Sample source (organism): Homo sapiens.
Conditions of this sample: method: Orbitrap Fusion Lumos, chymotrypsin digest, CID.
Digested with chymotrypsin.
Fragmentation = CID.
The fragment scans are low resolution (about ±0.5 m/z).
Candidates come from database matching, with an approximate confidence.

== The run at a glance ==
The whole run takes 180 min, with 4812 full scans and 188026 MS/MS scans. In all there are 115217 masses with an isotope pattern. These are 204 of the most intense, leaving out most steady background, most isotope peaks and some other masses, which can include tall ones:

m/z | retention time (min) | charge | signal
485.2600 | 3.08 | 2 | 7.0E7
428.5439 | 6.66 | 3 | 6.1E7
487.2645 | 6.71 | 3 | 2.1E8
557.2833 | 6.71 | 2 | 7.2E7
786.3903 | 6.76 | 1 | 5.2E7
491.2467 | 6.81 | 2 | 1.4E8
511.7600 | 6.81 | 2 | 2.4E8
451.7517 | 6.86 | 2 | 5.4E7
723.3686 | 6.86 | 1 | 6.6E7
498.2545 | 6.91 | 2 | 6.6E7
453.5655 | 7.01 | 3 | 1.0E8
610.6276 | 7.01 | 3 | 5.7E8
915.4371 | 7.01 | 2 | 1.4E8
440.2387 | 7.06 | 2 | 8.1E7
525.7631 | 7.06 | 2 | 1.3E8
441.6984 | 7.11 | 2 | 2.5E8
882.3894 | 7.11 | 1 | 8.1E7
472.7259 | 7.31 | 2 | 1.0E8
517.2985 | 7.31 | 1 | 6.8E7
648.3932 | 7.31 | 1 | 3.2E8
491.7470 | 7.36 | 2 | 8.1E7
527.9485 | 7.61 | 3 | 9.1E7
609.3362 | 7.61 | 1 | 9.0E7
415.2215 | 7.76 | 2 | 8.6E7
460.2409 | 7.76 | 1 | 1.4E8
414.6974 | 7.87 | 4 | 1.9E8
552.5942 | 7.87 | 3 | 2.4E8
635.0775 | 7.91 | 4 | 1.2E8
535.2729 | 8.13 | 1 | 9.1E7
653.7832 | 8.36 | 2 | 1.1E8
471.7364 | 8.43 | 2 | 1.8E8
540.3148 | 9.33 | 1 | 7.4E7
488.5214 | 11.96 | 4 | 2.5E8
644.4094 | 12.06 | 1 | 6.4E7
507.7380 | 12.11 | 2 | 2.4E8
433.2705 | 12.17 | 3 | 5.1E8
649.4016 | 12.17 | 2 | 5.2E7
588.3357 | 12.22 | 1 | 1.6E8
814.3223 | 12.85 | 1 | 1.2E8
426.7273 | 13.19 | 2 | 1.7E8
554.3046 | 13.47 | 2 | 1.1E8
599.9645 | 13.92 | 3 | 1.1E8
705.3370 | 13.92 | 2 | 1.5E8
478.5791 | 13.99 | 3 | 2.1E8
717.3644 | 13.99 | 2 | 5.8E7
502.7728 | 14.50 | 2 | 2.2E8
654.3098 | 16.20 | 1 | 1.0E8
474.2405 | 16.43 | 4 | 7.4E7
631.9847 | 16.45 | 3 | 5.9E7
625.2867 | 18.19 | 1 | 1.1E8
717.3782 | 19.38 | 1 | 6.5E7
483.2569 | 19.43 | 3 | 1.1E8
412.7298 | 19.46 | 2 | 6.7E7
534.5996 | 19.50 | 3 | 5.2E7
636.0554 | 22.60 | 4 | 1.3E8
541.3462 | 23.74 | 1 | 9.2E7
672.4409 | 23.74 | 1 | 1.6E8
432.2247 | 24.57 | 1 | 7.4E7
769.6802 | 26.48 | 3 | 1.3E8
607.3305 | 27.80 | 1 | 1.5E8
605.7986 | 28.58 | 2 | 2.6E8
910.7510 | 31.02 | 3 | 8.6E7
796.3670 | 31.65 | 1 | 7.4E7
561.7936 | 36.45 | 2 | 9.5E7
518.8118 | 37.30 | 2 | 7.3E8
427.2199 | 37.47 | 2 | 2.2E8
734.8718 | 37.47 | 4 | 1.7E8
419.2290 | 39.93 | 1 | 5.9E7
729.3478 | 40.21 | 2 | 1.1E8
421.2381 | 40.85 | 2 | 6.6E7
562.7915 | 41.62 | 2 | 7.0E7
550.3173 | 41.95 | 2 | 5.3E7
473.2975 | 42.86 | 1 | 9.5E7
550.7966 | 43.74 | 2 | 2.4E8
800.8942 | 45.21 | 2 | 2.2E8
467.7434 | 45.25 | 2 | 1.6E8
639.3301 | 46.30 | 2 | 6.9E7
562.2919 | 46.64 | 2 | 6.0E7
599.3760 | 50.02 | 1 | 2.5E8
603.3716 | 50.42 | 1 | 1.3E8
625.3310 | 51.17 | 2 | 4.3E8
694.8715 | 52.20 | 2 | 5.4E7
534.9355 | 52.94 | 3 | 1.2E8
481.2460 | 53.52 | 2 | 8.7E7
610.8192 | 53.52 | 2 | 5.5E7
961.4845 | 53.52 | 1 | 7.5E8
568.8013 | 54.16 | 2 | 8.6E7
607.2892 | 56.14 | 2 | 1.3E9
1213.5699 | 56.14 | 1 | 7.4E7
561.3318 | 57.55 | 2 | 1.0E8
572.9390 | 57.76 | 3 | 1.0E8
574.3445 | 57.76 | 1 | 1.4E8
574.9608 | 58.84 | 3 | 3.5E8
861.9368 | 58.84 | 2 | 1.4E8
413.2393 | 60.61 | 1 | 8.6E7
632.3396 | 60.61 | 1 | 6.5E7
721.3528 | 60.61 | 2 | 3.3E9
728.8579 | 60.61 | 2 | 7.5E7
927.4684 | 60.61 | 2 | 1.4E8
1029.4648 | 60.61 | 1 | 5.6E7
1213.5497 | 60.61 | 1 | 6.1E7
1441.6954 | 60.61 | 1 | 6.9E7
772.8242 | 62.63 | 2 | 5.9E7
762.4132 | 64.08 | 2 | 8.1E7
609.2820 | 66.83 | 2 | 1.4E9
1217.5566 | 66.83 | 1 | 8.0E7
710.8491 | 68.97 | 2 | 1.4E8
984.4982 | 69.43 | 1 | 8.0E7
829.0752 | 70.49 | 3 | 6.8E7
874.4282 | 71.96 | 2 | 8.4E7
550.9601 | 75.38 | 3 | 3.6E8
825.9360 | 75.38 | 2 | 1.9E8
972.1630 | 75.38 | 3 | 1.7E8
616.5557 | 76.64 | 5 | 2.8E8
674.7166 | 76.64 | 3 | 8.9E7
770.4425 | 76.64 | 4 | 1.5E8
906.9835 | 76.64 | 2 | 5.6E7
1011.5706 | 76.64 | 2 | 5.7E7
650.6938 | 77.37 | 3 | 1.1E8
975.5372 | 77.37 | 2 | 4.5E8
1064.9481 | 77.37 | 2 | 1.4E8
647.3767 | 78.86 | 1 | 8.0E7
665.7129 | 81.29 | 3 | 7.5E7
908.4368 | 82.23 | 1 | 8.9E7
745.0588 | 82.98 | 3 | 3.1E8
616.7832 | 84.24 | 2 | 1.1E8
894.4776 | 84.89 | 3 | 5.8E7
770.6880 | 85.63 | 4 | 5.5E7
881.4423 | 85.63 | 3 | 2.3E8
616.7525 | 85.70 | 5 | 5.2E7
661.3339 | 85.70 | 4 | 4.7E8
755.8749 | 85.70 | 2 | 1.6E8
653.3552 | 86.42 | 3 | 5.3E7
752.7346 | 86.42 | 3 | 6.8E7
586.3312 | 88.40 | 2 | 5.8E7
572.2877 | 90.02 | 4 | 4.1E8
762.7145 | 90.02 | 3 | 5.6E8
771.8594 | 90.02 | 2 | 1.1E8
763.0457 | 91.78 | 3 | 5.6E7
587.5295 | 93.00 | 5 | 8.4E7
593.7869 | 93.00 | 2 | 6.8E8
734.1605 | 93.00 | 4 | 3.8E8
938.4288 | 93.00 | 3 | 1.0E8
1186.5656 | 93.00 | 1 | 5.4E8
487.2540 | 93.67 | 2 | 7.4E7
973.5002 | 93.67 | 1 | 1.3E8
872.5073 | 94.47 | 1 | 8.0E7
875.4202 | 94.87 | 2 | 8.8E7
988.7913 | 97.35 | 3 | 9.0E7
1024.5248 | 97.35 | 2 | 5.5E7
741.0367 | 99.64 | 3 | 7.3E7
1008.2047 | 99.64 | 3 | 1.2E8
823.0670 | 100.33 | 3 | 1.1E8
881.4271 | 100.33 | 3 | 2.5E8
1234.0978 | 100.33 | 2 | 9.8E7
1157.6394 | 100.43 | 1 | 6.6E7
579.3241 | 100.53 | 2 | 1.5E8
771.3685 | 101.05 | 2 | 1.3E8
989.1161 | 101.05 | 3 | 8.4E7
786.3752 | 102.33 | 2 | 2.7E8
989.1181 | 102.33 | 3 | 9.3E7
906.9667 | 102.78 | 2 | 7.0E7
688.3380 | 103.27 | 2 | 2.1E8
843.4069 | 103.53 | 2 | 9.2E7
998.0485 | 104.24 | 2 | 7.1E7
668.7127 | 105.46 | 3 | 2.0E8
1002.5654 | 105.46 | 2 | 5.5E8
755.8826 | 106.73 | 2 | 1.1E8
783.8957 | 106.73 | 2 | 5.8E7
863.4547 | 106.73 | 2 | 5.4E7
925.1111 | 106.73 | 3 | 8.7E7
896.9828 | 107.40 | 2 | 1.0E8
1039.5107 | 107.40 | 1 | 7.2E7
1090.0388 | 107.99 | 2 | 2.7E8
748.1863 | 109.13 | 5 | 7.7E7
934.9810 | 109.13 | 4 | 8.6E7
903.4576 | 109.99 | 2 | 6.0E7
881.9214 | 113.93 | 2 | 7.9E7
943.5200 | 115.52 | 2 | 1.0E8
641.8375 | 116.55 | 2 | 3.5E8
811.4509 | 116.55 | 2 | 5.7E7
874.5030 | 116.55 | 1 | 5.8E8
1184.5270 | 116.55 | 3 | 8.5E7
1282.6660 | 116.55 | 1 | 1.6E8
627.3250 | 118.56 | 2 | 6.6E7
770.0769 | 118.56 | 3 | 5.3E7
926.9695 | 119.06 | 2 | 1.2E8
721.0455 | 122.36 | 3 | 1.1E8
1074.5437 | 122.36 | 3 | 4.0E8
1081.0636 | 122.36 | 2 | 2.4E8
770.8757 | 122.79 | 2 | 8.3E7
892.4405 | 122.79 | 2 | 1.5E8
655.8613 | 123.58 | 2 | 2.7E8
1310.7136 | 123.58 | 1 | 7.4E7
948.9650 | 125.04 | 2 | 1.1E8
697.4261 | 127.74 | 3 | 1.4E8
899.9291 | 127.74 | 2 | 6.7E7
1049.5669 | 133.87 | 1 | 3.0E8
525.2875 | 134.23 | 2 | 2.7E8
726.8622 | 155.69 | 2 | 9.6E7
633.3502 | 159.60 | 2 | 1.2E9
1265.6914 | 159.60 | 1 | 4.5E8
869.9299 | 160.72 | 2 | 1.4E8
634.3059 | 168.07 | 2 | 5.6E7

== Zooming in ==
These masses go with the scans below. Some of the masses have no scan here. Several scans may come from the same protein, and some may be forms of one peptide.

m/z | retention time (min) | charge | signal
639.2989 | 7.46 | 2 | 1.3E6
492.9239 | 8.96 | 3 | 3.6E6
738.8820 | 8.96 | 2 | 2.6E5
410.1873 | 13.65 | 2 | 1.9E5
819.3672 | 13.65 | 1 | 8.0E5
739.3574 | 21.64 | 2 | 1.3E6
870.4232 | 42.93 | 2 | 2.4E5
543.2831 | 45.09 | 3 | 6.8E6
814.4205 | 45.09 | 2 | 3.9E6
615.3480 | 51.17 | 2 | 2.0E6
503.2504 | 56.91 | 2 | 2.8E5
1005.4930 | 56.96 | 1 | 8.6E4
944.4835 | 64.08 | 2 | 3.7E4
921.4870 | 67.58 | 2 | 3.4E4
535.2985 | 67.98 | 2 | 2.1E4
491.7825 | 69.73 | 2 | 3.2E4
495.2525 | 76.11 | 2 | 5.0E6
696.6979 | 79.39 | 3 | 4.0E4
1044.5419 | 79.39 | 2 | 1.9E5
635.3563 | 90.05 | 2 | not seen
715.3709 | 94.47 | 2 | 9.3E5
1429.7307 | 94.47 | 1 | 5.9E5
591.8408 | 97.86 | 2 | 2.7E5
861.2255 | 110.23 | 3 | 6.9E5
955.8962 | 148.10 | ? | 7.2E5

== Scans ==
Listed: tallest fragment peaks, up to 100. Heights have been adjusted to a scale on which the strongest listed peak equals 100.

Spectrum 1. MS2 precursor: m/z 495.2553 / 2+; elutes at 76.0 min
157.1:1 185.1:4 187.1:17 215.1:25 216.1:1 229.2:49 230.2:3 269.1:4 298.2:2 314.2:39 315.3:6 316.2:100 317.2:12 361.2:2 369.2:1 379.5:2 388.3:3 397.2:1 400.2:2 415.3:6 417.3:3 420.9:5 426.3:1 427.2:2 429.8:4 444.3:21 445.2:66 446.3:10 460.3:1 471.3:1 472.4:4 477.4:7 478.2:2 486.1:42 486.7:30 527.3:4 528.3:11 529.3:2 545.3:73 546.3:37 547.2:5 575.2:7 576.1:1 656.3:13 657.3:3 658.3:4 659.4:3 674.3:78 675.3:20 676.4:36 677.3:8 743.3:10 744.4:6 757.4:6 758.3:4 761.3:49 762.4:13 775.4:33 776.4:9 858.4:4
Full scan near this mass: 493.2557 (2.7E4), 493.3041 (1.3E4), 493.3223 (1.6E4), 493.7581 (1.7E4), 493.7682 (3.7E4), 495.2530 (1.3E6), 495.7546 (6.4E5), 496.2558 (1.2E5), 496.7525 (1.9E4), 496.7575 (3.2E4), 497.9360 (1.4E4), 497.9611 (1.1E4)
Proposed peptide: DVVMTQSPL
Certainty: 0.99
From: Immunoglobulin kappa variable 2-30 (IGKV2-30, P06310) (or a close relative)
Peak assignments:
mz,ion
229.2,y2
316.2,y3
444.3,y4
545.3,y5
676.4,y6
775.4,y7
215.1,b2
314.2,b3
445.2,b4
674.3,b6
761.3,b7
858.4,b8
527.3,y5-H2O
658.3,y6-H2O
757.4,y7-H2O
656.3,b6-H2O
743.3,b7-H2O
187.1,a2
417.3,a4
528.3,b5-H2O or y5-NH3
486.1,precursor-H2O(2+)
446.3,b4+i
675.3,b6+i
677.3,y6+i
762.4,b7+i
776.4,y7+i

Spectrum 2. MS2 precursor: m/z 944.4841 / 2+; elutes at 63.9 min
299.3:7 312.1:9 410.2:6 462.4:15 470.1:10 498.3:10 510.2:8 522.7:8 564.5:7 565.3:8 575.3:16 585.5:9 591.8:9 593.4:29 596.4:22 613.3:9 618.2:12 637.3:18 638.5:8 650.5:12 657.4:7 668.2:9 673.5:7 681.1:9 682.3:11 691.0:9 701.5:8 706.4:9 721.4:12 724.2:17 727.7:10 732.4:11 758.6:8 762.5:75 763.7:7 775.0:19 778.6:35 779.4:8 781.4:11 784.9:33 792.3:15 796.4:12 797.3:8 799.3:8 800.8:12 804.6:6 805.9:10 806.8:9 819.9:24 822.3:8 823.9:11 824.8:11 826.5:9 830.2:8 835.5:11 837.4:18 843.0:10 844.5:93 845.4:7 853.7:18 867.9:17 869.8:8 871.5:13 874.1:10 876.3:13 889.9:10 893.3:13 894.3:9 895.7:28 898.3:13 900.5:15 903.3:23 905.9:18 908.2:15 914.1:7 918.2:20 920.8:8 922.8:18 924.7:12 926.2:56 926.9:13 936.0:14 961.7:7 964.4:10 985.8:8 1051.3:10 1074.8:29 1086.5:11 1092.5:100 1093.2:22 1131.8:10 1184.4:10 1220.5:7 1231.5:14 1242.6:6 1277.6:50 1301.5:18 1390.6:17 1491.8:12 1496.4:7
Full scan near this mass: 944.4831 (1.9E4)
Proposed peptide: SLPVTLGQPASISC(+57.02)RSSQ
Certainty: 0.99
From: Immunoglobulin kappa variable 2-30 (IGKV2-30, P06310) (or a close relative)
Peak assignments:
mz,ion
637.3,y5
724.2,y6
837.4,y7
1092.5,y10
1220.5,y11
1277.6,y12
1390.6,y13
1491.8,y14
844.5,y16(2+)
498.3,b5
796.4,b8
964.4,b10
593.4,b6-H2O
778.6,b8-H2O
638.5,y5+i

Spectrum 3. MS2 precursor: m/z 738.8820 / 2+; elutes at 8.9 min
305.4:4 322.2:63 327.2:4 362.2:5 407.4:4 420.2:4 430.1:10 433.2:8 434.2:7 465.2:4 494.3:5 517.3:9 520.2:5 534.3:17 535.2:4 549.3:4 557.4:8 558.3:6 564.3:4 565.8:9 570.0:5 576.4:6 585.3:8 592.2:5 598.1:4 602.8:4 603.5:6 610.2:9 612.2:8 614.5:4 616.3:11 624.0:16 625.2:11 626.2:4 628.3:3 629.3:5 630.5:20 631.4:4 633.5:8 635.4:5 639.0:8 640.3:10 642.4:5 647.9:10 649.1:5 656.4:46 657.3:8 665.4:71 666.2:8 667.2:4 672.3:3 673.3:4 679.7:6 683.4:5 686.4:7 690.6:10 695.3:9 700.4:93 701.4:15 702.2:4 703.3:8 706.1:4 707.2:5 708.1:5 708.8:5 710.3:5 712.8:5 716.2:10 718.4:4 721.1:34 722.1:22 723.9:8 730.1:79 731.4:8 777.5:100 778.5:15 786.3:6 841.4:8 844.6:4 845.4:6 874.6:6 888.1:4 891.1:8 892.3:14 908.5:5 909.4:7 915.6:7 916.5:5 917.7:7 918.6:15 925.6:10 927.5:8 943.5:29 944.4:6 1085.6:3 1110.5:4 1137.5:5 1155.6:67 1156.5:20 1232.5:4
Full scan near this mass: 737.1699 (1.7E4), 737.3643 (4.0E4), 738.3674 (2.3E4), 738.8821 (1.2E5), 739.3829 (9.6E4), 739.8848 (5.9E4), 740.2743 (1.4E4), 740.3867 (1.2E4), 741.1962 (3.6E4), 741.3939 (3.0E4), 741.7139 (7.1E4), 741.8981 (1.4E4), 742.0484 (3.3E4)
Proposed peptide: KVSNRDSGVPDRF
Certainty: 0.99
From: Immunoglobulin kappa variable 2-30 (IGKV2-30, P06310)
Peak assignments:
mz,ion
322.2,y2
534.3,y4
633.5,y5
777.5,y7
892.3,y8
585.3,b5
700.4,b6
844.6,b8
943.5,b9
1155.6,b11
656.4,b12(2+)
517.3,y4-NH3
683.4,b6-NH3
925.6,b9-H2O
557.4,a5
915.6,a9
616.3,y5-NH3 or y11-H2O(2+)
730.1,precursor-H2O(2+)
535.2,y4+i
701.4,b6+i
778.5,y7+i
944.4,b9+i
1156.5,b11+i

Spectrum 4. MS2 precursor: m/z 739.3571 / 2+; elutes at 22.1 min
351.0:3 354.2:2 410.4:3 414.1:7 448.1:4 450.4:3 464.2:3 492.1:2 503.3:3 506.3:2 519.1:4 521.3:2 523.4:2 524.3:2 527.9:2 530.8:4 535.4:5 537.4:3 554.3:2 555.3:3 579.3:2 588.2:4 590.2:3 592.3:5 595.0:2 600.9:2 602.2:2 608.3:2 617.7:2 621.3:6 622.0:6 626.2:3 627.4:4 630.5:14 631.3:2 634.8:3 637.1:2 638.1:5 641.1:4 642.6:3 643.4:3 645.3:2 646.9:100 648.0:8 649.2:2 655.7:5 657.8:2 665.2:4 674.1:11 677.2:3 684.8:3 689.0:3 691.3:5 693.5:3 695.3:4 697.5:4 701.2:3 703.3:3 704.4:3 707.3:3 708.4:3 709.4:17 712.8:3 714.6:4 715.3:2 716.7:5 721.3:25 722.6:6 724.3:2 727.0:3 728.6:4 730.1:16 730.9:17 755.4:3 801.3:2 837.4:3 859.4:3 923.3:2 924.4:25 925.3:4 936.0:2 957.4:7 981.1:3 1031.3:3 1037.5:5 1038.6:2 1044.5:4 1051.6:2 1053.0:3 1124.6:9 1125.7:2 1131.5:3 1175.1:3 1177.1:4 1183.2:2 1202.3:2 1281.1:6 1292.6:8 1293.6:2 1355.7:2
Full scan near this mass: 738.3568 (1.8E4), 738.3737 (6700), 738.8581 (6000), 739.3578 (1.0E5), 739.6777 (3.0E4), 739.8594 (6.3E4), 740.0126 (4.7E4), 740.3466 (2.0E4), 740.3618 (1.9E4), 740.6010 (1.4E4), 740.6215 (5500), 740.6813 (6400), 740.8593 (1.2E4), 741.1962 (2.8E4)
Proposed peptide: GQPASISC(+57.02)RSSQSL
Certainty: 0.99
From: Immunoglobulin kappa variable 2-30 (IGKV2-30, P06310) (or a close relative)
Peak assignments:
mz,ion
521.3,y5
837.4,y7
924.4,y8
1037.5,y9
1124.6,y10
1292.6,y12
646.9,y12(2+)
354.2,b4
554.3,b6
801.3,b8
957.4,b9
1044.5,b10
1131.5,b11
630.5,b12(2+)
674.1,b13(2+)
503.3,y5-H2O
537.4,b6-NH3
730.1,precursor-H2O(2+)
925.3,y8+i
1038.6,y9+i
1125.7,y10+i
1293.6,y12+i

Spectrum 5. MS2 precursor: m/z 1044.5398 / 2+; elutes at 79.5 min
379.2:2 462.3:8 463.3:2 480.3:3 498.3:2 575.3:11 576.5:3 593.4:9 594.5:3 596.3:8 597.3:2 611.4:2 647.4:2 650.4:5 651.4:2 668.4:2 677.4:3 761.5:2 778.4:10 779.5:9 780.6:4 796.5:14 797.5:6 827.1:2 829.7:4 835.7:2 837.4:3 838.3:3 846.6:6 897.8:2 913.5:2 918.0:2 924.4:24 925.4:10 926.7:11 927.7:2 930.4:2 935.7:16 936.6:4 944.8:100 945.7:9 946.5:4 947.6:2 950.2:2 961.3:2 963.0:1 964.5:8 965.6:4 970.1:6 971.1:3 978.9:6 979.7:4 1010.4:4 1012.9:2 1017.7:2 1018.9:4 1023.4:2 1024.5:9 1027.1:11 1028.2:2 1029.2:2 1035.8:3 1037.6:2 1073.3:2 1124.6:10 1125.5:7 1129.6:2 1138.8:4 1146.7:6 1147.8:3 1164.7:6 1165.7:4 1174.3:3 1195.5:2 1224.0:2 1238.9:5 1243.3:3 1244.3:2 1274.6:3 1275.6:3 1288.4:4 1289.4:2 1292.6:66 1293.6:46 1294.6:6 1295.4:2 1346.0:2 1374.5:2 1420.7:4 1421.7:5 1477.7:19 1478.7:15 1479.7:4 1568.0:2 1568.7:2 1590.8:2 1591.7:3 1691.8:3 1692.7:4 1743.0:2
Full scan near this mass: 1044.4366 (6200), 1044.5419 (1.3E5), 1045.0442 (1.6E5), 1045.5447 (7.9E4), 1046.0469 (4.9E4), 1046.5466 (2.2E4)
Against scan 2, this peptide measures about 200.11 Da heavier. Recurring here: that scan's b5, b8 and b10. Shifted by that mass: scan 2's y5 to 837.4 (y7 here), y6 to 924.4 (y8 here), y7 to 1037.6 (y9 here), y10 to 1292.6 (y12 here), y11 to 1420.7 (y13 here).
Proposed peptide: SLPVTLGQPASISC(+57.02)RSSQSL
Certainty: 0.99
From: Immunoglobulin kappa variable 2-30 (IGKV2-30, P06310) (or a close relative)
Peak assignments:
mz,ion
677.4,y6
837.4,y7
924.4,y8
1037.6,y9
1124.6,y10
1292.6,y12
1420.7,y13
1477.7,y14
1691.8,y16
846.6,y16(2+)
944.8,y18(2+)
498.3,b5
611.4,b6
668.4,b7
796.5,b8
964.5,b10
1164.7,b12
1568.0,b15
1274.6,y12-H2O
1275.6,y12-NH3
480.3,b5-H2O
593.4,b6-H2O
650.4,b7-H2O
778.4,b8-H2O
1146.7,b12-H2O
926.7,b18-H2O(2+)
935.7,b18(2+) or y18-H2O(2+)
594.5,b6-H2O+i
651.4,b7-H2O+i
797.5,b8+i
925.4,y8+i
965.6,b10+i
1125.5,y10+i
1165.7,b12+i
1293.6,y12+i
1478.7,y14+i
1692.7,y16+i

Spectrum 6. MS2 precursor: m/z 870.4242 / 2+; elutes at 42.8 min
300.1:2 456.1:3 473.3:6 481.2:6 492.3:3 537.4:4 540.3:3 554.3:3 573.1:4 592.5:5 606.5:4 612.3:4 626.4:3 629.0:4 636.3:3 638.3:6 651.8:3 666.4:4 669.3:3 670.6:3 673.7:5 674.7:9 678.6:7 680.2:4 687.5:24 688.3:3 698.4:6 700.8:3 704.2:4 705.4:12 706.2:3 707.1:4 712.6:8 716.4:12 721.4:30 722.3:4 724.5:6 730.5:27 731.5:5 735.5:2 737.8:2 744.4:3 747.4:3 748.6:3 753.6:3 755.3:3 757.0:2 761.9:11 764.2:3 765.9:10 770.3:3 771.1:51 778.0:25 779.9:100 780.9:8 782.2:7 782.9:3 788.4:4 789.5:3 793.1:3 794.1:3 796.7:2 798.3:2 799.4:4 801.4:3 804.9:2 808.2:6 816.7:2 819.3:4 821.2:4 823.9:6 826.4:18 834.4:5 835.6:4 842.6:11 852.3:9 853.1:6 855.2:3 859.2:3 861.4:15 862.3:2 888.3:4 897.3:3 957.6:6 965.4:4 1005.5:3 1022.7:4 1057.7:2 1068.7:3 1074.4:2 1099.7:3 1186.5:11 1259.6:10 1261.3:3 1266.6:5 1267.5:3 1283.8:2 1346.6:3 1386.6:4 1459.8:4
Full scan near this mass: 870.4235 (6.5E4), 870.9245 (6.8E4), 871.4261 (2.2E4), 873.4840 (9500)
Relative to scan 4, this peptide measures about 262.13 Da heavier. Recurring here: scan 4's b6, b8 and b9. Moved by the same mass, divided by the ion's charge: scan 4's y8 to 1186.5 (y10 here), y10 to 1386.6 (y12 here), y12(2+) to 778.0 (y14(2+) here).
Proposed peptide: GQPASISC(+57.02)RSSQSLVY
Certainty: 0.99
From: Immunoglobulin kappa variable 2-30 (IGKV2-30, P06310) (or a close relative)
Peak assignments:
mz,ion
481.2,y4
1186.5,y10
1386.6,y12
778.0,y14(2+)
554.3,b6
801.4,b8
957.6,b9
1259.6,b12
1346.6,b13
1459.8,b14
730.5,b14(2+)
779.9,b15(2+)
537.4,b6-NH3
721.4,b14-H2O(2+)
771.1,b15-H2O(2+)
861.4,precursor-H2O(2+)

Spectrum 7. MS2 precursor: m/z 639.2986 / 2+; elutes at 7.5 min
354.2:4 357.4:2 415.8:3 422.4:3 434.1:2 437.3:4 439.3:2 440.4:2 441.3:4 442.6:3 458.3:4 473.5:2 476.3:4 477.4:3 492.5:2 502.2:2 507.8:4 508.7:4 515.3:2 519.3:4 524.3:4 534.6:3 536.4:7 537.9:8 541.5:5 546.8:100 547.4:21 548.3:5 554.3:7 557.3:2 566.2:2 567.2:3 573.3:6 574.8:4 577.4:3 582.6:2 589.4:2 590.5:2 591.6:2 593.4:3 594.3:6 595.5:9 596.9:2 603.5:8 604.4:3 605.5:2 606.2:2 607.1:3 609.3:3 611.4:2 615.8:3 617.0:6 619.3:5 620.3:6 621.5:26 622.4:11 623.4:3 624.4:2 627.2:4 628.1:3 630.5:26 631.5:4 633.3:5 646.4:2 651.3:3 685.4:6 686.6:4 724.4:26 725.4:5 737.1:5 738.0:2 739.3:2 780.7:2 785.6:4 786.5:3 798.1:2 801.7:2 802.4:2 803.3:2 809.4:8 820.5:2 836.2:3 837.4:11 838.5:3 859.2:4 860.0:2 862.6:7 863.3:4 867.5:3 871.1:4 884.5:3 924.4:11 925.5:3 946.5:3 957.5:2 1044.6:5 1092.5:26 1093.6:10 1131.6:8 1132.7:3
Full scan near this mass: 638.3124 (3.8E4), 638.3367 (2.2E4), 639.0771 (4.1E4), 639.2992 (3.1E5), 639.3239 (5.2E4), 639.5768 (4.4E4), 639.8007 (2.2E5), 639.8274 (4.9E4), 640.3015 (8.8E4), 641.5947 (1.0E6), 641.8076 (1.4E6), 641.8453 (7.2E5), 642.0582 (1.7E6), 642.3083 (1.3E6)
Against scan 4, the neutral mass is about 200.12 Da lighter. Shared peaks include scan 4's b4, b6, b9, b10 and b11. Moved by the same mass, divided by the ion's charge: scan 4's y8 to 724.4 (y6 here), y9 to 837.4 (y7 here), y10 to 924.4 (y8 here), y12 to 1092.5 (y10 here), y12(2+) to 546.8 (y10(2+) here).
Proposed peptide: GQPASISC(+57.02)RSSQ
Certainty: 0.99
From: Immunoglobulin kappa variable 2-30 (IGKV2-30, P06310) (or a close relative)
Peak assignments:
mz,ion
724.4,y6
837.4,y7
924.4,y8
1092.5,y10
546.8,y10(2+)
354.2,b4
441.3,b5
554.3,b6
957.5,b9
1044.6,b10
1131.6,b11
619.3,y5-H2O
620.3,y5-NH3
630.5,precursor-H2O(2+)
725.4,y6+i
838.5,y7+i
925.5,y8+i
1093.6,y10+i
1132.7,b11+i

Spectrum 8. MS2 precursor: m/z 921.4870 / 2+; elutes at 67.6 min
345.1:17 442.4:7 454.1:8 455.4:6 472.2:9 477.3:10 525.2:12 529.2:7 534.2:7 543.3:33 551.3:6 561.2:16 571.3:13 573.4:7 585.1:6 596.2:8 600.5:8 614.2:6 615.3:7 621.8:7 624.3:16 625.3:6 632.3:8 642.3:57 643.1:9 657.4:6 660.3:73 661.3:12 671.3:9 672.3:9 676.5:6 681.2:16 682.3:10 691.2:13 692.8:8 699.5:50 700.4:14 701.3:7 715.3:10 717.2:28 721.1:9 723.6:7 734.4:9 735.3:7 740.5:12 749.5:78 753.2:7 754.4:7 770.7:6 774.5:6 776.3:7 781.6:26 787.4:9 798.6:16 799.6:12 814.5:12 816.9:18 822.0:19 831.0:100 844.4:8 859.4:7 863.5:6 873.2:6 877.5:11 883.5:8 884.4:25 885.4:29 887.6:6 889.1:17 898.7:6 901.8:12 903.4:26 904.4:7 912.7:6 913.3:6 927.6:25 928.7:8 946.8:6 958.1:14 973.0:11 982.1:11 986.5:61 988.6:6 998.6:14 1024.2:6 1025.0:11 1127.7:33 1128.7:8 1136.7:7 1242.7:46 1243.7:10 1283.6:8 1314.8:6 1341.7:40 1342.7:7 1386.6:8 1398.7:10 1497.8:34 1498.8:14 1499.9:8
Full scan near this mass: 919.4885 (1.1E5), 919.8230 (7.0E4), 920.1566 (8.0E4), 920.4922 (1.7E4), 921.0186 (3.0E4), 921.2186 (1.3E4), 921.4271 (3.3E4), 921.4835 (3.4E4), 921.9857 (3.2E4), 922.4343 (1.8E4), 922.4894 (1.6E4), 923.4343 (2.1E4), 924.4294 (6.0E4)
Proposed peptide: TLKISRVEAEDVGVYY
Certainty: 0.95
Competing matches: TLEISRVKAEDVGVYY - 0.05
More than one sequence is compatible with the scan.
From: Immunoglobulin kappa variable 2-30 (IGKV2-30, P06310) (or a close relative)
Peak assignments, assuming the first:
mz,ion
345.1,y2
715.3,y6
844.4,y7
1386.6,y12
814.5,y14(2+)
543.3,b5
699.5,b6
798.6,b7
927.6,b8
998.6,b9
1127.7,b10
1242.7,b11
1341.7,b12
1398.7,b13
1497.8,b14
749.5,b14(2+)
831.0,b15(2+)
781.6,b7-NH3
671.3,b12(2+) or a6
700.4,b6+i
928.7,b8+i
1128.7,b10+i
1243.7,b11+i
1342.7,b12+i
1498.8,b14+i

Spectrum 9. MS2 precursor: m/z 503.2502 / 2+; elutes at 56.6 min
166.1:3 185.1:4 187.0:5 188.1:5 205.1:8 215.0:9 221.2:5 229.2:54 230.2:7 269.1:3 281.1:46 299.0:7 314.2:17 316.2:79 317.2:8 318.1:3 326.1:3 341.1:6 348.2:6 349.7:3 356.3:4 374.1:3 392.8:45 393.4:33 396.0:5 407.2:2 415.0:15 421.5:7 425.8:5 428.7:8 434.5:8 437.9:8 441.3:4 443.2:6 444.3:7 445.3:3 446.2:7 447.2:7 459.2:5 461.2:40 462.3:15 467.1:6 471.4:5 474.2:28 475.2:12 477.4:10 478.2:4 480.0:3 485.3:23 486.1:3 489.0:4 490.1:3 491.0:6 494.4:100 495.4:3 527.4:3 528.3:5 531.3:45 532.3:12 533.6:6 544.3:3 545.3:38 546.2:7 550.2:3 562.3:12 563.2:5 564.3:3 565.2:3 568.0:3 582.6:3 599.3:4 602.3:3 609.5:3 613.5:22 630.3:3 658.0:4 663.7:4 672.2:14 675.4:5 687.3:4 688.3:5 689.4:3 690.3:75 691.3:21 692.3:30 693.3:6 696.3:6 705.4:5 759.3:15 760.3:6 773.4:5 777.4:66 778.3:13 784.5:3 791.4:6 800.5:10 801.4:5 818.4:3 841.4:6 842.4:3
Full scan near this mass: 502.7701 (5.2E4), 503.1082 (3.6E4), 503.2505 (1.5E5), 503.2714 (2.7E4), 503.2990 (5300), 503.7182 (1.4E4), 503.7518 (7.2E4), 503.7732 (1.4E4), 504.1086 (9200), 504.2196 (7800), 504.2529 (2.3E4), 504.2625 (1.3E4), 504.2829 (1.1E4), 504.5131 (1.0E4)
Against scan 1, this peptide measures about 15.99 Da heavier. The peaks in common include that scan's b2, b3, y2, y3, y4 and y5. Shifted by that mass: scan 1's b4 to 461.2, b6 to 690.3, b7 to 777.4, y6 to 692.3, y7 to 791.4.
Proposed peptide: DVVM(+15.99)TQSPL
Certainty: 0.99
From: Immunoglobulin kappa variable 2-30 (IGKV2-30, P06310) (or a close relative)
Peak assignments:
mz,ion
229.2,y2
316.2,y3
444.3,y4
545.3,y5
692.3,y6
791.4,y7
215.0,b2
314.2,b3
461.2,b4
562.3,b5
690.3,b6
777.4,b7
528.3,y5-NH3
773.4,y7-H2O
443.2,b4-H2O
544.3,b5-H2O
672.2,b6-H2O
759.3,b7-H2O
494.4,precursor-H2O(2+)
462.3,b4+i
546.2,y5+i
563.2,b5+i
691.3,b6+i
693.3,y6+i
778.3,b7+i

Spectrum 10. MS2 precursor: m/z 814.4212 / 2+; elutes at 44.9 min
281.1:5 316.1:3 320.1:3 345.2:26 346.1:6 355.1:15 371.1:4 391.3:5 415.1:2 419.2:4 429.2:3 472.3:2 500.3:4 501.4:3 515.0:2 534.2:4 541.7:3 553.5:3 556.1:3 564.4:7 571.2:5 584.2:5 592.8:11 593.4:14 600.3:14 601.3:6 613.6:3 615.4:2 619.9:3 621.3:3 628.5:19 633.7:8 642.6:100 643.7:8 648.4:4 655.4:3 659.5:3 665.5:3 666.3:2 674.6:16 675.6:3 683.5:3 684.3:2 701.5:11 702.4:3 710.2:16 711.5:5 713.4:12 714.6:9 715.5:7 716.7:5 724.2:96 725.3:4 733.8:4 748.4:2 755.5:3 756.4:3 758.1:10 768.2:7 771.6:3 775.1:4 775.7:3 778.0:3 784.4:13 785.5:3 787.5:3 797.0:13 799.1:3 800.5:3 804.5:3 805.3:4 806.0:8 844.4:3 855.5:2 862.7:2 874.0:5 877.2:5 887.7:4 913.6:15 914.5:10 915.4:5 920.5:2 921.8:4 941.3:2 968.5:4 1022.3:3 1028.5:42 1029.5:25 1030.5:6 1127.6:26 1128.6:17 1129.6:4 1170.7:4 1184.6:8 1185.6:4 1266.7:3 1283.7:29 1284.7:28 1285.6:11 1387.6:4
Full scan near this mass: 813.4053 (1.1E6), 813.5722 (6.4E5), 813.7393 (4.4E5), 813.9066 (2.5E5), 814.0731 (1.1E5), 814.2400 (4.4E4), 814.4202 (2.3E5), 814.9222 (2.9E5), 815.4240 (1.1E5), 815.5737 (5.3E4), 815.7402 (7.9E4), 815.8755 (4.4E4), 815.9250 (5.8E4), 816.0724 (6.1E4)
Against scan 8, this peptide measures about 214.13 Da lighter. Recurring here: that scan's y2 and y7. Shifted by that mass: scan 8's b8 to 713.4 (b6 here), b9 to 784.4 (b7 here), b10 to 913.6 (b8 here), b11 to 1028.5 (b9 here), b12 to 1127.6 (b10 here).
Proposed peptide: KISRVEAEDVGVYY
Certainty: 0.90
Competing matches: EISRVKAEDVGVYY - 0.05
More than one sequence is compatible with the scan.
From: Immunoglobulin kappa variable 2-30 (IGKV2-30, P06310) (or a close relative)
Peak assignments, assuming the first:
mz,ion
345.2,y2
600.3,y5
844.4,y7
713.4,b6
784.4,b7
913.6,b8
1028.5,b9
1127.6,b10
1184.6,b11
592.8,b11(2+)
1283.7,b12
642.6,b12(2+)
724.2,b13(2+)
1266.7,b12-NH3
601.3,y5+i
785.5,b7+i
914.5,b8+i
1029.5,b9+i
1128.6,b10+i
1185.6,b11+i
1284.7,b12+i

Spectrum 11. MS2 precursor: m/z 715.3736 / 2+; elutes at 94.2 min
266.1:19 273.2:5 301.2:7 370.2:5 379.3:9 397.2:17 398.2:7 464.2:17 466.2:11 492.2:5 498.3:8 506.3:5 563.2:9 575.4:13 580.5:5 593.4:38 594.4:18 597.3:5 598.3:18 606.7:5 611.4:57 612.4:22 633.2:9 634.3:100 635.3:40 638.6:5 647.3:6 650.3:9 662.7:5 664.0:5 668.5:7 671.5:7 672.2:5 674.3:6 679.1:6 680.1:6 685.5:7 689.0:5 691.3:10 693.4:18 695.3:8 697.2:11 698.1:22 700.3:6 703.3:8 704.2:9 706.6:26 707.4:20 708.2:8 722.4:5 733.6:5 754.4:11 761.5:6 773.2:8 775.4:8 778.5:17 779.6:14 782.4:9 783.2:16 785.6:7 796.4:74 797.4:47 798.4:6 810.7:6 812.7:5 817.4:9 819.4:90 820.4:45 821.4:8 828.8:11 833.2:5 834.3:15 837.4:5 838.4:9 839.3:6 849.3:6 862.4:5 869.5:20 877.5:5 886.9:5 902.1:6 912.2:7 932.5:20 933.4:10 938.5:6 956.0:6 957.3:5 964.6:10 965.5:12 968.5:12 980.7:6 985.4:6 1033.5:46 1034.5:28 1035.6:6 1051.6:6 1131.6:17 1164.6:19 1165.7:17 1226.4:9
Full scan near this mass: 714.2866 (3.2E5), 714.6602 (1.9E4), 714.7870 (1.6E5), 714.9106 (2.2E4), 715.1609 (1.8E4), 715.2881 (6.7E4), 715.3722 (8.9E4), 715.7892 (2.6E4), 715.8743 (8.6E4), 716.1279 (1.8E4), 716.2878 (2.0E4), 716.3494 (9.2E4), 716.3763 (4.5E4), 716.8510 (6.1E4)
Against scan 2, the neutral mass is about 458.22 Da lighter. The peaks in common include scan 2's b5, b8 and b10. Shifted by that mass: that scan's y6 to 266.1 (y2 here), y10 to 634.3 (y6 here), y12 to 819.4 (y8 here), y13 to 932.5 (y9 here), y14 to 1033.5 (y10 here).
Proposed peptide: SLPVTLGQPASISC(+57.02)
Certainty: 0.99
From: Immunoglobulin kappa variable 2-30 (IGKV2-30, P06310) (or a close relative)
Peak assignments:
mz,ion
266.1,y2
466.2,y4
634.3,y6
819.4,y8
932.5,y9
1033.5,y10
397.2,b4
498.3,b5
611.4,b6
668.5,b7
796.4,b8
964.6,b10
1051.6,b11
1164.6,b12
593.4,b6-H2O
650.3,b7-H2O
778.5,b8-H2O
379.3,b4-H2O or y3
706.6,precursor-H2O(2+)
594.4,b6-H2O+i
612.4,b6+i
635.3,y6+i
797.4,b8+i
820.4,y8+i
933.4,y9+i
1165.7,b12+i

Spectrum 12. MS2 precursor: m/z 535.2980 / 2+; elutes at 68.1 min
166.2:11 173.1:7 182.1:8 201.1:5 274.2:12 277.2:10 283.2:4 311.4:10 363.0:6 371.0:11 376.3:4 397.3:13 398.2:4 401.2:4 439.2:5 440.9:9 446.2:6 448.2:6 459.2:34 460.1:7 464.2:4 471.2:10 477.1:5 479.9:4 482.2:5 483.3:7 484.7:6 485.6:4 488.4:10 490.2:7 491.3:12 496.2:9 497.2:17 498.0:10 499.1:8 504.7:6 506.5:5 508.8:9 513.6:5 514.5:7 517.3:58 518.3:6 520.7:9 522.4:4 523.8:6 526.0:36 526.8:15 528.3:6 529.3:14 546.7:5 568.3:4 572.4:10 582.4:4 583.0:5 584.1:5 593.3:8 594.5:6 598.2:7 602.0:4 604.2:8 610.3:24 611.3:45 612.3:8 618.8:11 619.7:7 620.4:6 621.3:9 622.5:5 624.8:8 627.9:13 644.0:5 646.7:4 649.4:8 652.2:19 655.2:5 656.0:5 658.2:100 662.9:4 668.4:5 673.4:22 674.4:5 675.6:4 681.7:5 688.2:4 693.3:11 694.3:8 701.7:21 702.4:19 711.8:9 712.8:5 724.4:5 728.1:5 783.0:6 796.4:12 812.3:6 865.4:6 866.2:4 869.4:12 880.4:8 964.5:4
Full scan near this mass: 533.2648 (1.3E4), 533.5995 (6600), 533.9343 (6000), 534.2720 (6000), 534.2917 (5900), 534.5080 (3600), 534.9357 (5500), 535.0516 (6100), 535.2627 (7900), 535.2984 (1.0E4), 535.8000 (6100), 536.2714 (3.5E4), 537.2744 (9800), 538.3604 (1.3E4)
Compared with scan 11, the neutral mass is about 360.15 Da lighter. Recurring here: that scan's b4, b6, b7 and b8. Moved by the same mass: scan 11's y6 to 274.2 (y3 here), y8 to 459.2 (y5 here), y9 to 572.4 (y6 here), y10 to 673.4 (y7 here).
Proposed peptide: SLPVTLGQPAS
Certainty: 0.99
From: Immunoglobulin kappa variable 2-30 (IGKV2-30, P06310) (or a close relative)
Peak assignments:
mz,ion
274.2,y3
459.2,y5
572.4,y6
673.4,y7
869.4,y9
201.1,b2
397.3,b4
611.3,b6
668.4,b7
796.4,b8
593.3,b6-H2O
173.1,a2
526.0,precursor-H2O(2+)
398.2,b4+i
460.1,y5+i
612.3,b6+i
674.4,y7+i

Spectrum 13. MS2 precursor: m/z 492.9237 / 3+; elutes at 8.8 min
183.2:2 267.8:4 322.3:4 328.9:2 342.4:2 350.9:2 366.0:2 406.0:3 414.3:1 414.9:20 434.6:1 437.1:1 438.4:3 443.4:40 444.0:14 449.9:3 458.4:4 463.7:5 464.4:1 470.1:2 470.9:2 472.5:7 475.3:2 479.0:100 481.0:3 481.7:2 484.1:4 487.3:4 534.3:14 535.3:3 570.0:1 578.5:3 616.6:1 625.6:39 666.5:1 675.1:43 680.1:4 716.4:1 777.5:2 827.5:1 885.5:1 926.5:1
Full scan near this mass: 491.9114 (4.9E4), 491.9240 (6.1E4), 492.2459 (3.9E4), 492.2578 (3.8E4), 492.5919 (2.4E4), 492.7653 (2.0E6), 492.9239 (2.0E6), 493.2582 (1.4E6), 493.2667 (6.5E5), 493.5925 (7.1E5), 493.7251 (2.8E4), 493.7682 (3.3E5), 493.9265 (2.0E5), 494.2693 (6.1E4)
Same neutral mass as scan 3, in a different charge state and at about the same time. The peaks in common include that scan's y2, y4 and y7.
Proposed peptide: KVSNRDSGVPDRF
Certainty: 0.99
From: Immunoglobulin kappa variable 2-30 (IGKV2-30, P06310)
Peak assignments:
mz,ion
322.3,y2
534.3,y4
267.8,y4(2+)
777.5,y7
625.6,y11(2+)
675.1,y12(2+)
472.5,b9(2+)
578.5,b11(2+)
487.3,precursor-H2O(3+)
535.3,y4+i

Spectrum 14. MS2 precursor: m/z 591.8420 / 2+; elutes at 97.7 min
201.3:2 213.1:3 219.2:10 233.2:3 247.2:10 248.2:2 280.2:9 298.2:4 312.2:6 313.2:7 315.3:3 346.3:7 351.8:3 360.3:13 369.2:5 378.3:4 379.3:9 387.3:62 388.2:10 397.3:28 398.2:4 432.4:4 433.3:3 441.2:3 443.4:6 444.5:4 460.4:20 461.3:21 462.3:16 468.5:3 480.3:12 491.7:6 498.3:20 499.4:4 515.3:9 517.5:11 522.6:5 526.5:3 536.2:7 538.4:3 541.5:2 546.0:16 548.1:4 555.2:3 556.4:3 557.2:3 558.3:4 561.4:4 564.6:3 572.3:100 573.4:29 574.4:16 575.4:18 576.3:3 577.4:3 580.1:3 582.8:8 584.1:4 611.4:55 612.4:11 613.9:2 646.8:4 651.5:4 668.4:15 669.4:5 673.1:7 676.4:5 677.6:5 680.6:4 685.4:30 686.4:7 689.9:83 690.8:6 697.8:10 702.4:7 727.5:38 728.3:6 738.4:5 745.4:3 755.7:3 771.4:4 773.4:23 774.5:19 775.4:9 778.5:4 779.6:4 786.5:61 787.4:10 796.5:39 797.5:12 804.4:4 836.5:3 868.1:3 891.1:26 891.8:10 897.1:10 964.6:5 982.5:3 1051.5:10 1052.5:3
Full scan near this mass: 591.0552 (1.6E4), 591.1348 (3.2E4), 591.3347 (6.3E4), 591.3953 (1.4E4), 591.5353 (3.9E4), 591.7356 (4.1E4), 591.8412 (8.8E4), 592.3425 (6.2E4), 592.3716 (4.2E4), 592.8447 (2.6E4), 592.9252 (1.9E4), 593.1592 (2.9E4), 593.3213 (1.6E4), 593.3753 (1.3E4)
Compared with scan 12, this peptide measures about 113.09 Da heavier. Recurring here: scan 12's b4, b6, b7 and b8. Moved by the same mass: scan 12's y3 to 387.3 (y4 here), y5 to 572.3 (y6 here), y6 to 685.4 (y7 here), y7 to 786.5 (y8 here), y9 to 982.5 (y10 here).
Proposed peptide: SLPVTLGQPASI
Certainty: 0.99
From: Immunoglobulin kappa variable 2-30 (IGKV2-30, P06310) (or a close relative)
Peak assignments:
mz,ion
219.2,y2
387.3,y4
515.3,y5
572.3,y6
685.4,y7
786.5,y8
982.5,y10
298.2,b3
397.3,b4
498.3,b5
611.4,b6
668.4,b7
796.5,b8
1051.5,b11
280.2,b3-H2O
379.3,b4-H2O
480.3,b5-H2O
778.5,b8-H2O
582.8,precursor-H2O(2+)
388.2,y4+i
398.2,b4+i
499.4,b5+i
573.4,y6+i
612.4,b6+i
669.4,b7+i
686.4,y7+i
787.4,y8+i
797.5,b8+i
1052.5,b11+i

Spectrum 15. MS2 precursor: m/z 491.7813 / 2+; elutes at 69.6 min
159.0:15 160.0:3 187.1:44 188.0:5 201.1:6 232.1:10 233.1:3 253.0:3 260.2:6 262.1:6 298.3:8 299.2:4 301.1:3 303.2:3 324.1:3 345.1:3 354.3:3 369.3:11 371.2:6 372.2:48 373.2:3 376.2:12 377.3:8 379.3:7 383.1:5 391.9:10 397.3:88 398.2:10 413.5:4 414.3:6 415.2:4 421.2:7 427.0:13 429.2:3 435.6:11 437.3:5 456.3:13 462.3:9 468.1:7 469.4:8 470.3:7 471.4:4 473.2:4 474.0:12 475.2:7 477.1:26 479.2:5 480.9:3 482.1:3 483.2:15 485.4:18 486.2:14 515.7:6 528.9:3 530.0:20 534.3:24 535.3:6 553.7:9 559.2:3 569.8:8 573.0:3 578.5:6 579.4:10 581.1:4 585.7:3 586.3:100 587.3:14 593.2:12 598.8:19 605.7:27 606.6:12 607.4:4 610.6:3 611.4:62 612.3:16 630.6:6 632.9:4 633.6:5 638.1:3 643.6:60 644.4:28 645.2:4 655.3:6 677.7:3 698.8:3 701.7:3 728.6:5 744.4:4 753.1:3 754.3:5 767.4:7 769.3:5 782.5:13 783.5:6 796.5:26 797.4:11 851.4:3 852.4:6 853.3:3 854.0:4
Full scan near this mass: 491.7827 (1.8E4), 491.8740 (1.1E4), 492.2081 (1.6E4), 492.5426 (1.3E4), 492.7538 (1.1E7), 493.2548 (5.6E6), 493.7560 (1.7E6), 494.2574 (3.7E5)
Compared with scan 12, this peptide measures about 87.03 Da lighter. Recurring here: scan 12's b2, b4, b6 and b8. Shifted by that mass: that scan's y3 to 187.1 (y2 here), y5 to 372.2 (y4 here), y6 to 485.4 (y5 here), y7 to 586.3 (y6 here), y9 to 782.5 (y8 here).
Proposed peptide: SLPVTLGQPA
Certainty: 0.99
From: Immunoglobulin kappa variable 2-30 (IGKV2-30, P06310) (or a close relative)
Peak assignments:
mz,ion
187.1,y2
372.2,y4
485.4,y5
586.3,y6
782.5,y8
201.1,b2
397.3,b4
611.4,b6
796.5,b8
379.3,b4-H2O
369.3,a4
373.2,y4+i
398.2,b4+i
587.3,y6+i
612.3,b6+i
783.5,y8+i
797.4,b8+i

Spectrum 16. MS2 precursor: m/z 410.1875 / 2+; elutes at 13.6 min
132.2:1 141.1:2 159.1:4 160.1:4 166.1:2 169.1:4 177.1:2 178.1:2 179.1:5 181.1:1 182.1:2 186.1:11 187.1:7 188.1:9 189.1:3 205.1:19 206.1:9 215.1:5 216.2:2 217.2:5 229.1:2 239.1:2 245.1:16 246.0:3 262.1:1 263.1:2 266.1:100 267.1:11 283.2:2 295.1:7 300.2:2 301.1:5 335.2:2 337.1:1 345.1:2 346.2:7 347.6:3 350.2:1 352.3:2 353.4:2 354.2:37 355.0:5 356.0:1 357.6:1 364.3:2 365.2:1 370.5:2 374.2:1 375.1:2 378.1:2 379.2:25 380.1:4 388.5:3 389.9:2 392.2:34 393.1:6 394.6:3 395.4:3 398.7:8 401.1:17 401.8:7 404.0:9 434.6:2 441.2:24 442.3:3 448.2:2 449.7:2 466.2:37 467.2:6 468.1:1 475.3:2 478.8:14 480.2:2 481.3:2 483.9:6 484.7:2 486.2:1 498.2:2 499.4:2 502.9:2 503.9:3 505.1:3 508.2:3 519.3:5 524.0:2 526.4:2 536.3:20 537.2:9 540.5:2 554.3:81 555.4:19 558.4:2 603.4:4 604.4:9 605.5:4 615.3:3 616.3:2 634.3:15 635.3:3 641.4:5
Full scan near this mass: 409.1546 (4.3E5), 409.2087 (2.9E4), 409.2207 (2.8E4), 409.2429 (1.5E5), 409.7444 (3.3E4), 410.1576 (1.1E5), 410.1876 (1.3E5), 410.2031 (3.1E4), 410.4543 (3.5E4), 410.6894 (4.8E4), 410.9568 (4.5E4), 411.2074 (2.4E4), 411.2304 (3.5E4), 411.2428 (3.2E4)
Relative to scan 7, this peptide measures about 458.22 Da lighter. Shared peaks include that scan's b4, b5 and b6. Shifted by that mass: scan 7's y6 to 266.1 (y2 here), y7 to 379.2 (y3 here), y8 to 466.2 (y4 here), y10 to 634.3 (y6 here).
Proposed peptide: GQPASISC(+57.02)
Certainty: 0.99
From: Immunoglobulin kappa variable 2-30 (IGKV2-30, P06310) (or a close relative)
Peak assignments:
mz,ion
179.1,y1
266.1,y2
379.2,y3
466.2,y4
537.2,y5
634.3,y6
186.1,b2
354.2,b4
441.2,b5
554.3,b6
641.4,b7
519.3,y5-H2O
169.1,b2-NH3
536.3,b6-H2O
401.1,precursor-H2O(2+)
355.0,b4+i
380.1,y3+i
442.3,b5+i
467.2,y4+i
555.4,b6+i
635.3,y6+i

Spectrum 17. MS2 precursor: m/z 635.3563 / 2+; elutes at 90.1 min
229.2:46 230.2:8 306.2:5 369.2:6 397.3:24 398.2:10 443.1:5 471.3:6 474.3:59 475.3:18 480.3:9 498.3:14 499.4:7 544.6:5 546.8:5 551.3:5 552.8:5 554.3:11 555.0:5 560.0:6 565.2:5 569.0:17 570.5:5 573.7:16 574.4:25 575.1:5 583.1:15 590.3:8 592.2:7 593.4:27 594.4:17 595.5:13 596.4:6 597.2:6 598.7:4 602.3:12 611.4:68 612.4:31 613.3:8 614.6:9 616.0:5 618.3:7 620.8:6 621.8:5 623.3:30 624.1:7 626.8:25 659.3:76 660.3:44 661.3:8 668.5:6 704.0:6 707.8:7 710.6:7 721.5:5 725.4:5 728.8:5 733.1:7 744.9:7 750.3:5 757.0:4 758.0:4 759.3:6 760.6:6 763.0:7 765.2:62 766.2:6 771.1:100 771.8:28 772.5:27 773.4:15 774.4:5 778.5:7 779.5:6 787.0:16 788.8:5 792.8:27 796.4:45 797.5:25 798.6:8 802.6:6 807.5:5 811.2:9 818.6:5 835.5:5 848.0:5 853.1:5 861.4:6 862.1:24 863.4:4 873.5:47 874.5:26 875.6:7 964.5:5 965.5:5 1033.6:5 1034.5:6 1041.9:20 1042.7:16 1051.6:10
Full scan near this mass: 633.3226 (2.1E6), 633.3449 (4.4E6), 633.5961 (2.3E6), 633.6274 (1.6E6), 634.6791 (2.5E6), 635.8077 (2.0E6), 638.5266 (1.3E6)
Against scan 14, the neutral mass is about 87.03 Da heavier. Recurring here: scan 14's b4, b5, b6, b7, b8 and b11. Shifted by that mass: that scan's y2 to 306.2 (y3 here), y4 to 474.3 (y5 here), y5 to 602.3 (y6 here), y6 to 659.3 (y7 here), y7 to 772.5 (y8 here).
Proposed peptide: SLPVTLGQPASIS
Certainty: 0.99
From: Immunoglobulin kappa variable 2-30 (IGKV2-30, P06310) (or a close relative)
Peak assignments:
mz,ion
306.2,y3
474.3,y5
602.3,y6
659.3,y7
772.5,y8
873.5,y9
397.3,b4
498.3,b5
611.4,b6
668.5,b7
796.4,b8
964.5,b10
1051.6,b11
480.3,b5-H2O
593.4,b6-H2O
778.5,b8-H2O
1033.6,b11-H2O
1034.5,b11-NH3
369.2,a4
475.3,y5+i
612.4,b6+i
773.4,y8+i
797.5,b8+i
874.5,y9+i

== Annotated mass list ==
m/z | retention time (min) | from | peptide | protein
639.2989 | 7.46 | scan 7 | GQPASISC(+57.02)RSSQ | IGKV2-30 (or a close relative)
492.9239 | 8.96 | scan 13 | KVSNRDSGVPDRF | IGKV2-30
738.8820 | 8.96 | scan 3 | KVSNRDSGVPDRF | IGKV2-30
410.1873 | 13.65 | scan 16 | GQPASISC(+57.02) | IGKV2-30 (or a close relative)
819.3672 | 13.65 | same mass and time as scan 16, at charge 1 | GQPASISC(+57.02) | IGKV2-30 (or a close relative)
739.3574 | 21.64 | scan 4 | GQPASISC(+57.02)RSSQSL | IGKV2-30 (or a close relative)
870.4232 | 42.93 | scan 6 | GQPASISC(+57.02)RSSQSLVY | IGKV2-30 (or a close relative)
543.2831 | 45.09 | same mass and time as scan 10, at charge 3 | KISRVEAEDVGVYY | IGKV2-30 (or a close relative)
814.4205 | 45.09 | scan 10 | KISRVEAEDVGVYY | IGKV2-30 (or a close relative)
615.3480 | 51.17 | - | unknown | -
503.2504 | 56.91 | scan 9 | DVVM(+15.99)TQSPL | IGKV2-30 (or a close relative)
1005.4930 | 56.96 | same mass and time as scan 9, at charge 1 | DVVM(+15.99)TQSPL | IGKV2-30 (or a close relative)
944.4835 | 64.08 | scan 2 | SLPVTLGQPASISC(+57.02)RSSQ | IGKV2-30 (or a close relative)
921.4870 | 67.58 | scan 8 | TLKISRVEAEDVGVYY | IGKV2-30 (or a close relative)
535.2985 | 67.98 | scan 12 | SLPVTLGQPAS | IGKV2-30 (or a close relative)
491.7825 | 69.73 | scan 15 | SLPVTLGQPA | IGKV2-30 (or a close relative)
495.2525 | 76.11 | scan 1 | DVVMTQSPL | IGKV2-30 (or a close relative)
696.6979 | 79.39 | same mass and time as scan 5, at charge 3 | SLPVTLGQPASISC(+57.02)RSSQSL | IGKV2-30 (or a close relative)
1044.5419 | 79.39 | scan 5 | SLPVTLGQPASISC(+57.02)RSSQSL | IGKV2-30 (or a close relative)
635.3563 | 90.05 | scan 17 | SLPVTLGQPASIS | IGKV2-30 (or a close relative)
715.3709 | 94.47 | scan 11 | SLPVTLGQPASISC(+57.02) | IGKV2-30 (or a close relative)
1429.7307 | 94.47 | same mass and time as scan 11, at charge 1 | SLPVTLGQPASISC(+57.02) | IGKV2-30 (or a close relative)
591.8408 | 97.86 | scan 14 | SLPVTLGQPASI | IGKV2-30 (or a close relative)
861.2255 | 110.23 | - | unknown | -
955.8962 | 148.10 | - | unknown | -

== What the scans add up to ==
- Scans 1, 2, 3, 4, 5, 6, 7, 8, 9, 10, 11, 12, 13, 14, 15, 16 and 17: 15 peptides of Immunoglobulin kappa variable 2-30 (IGKV2-30, P06310). These scans cover residues 21-51, 75-87 and 97-112 of its 120 residues. 14 of the peptides could also come from a close relative.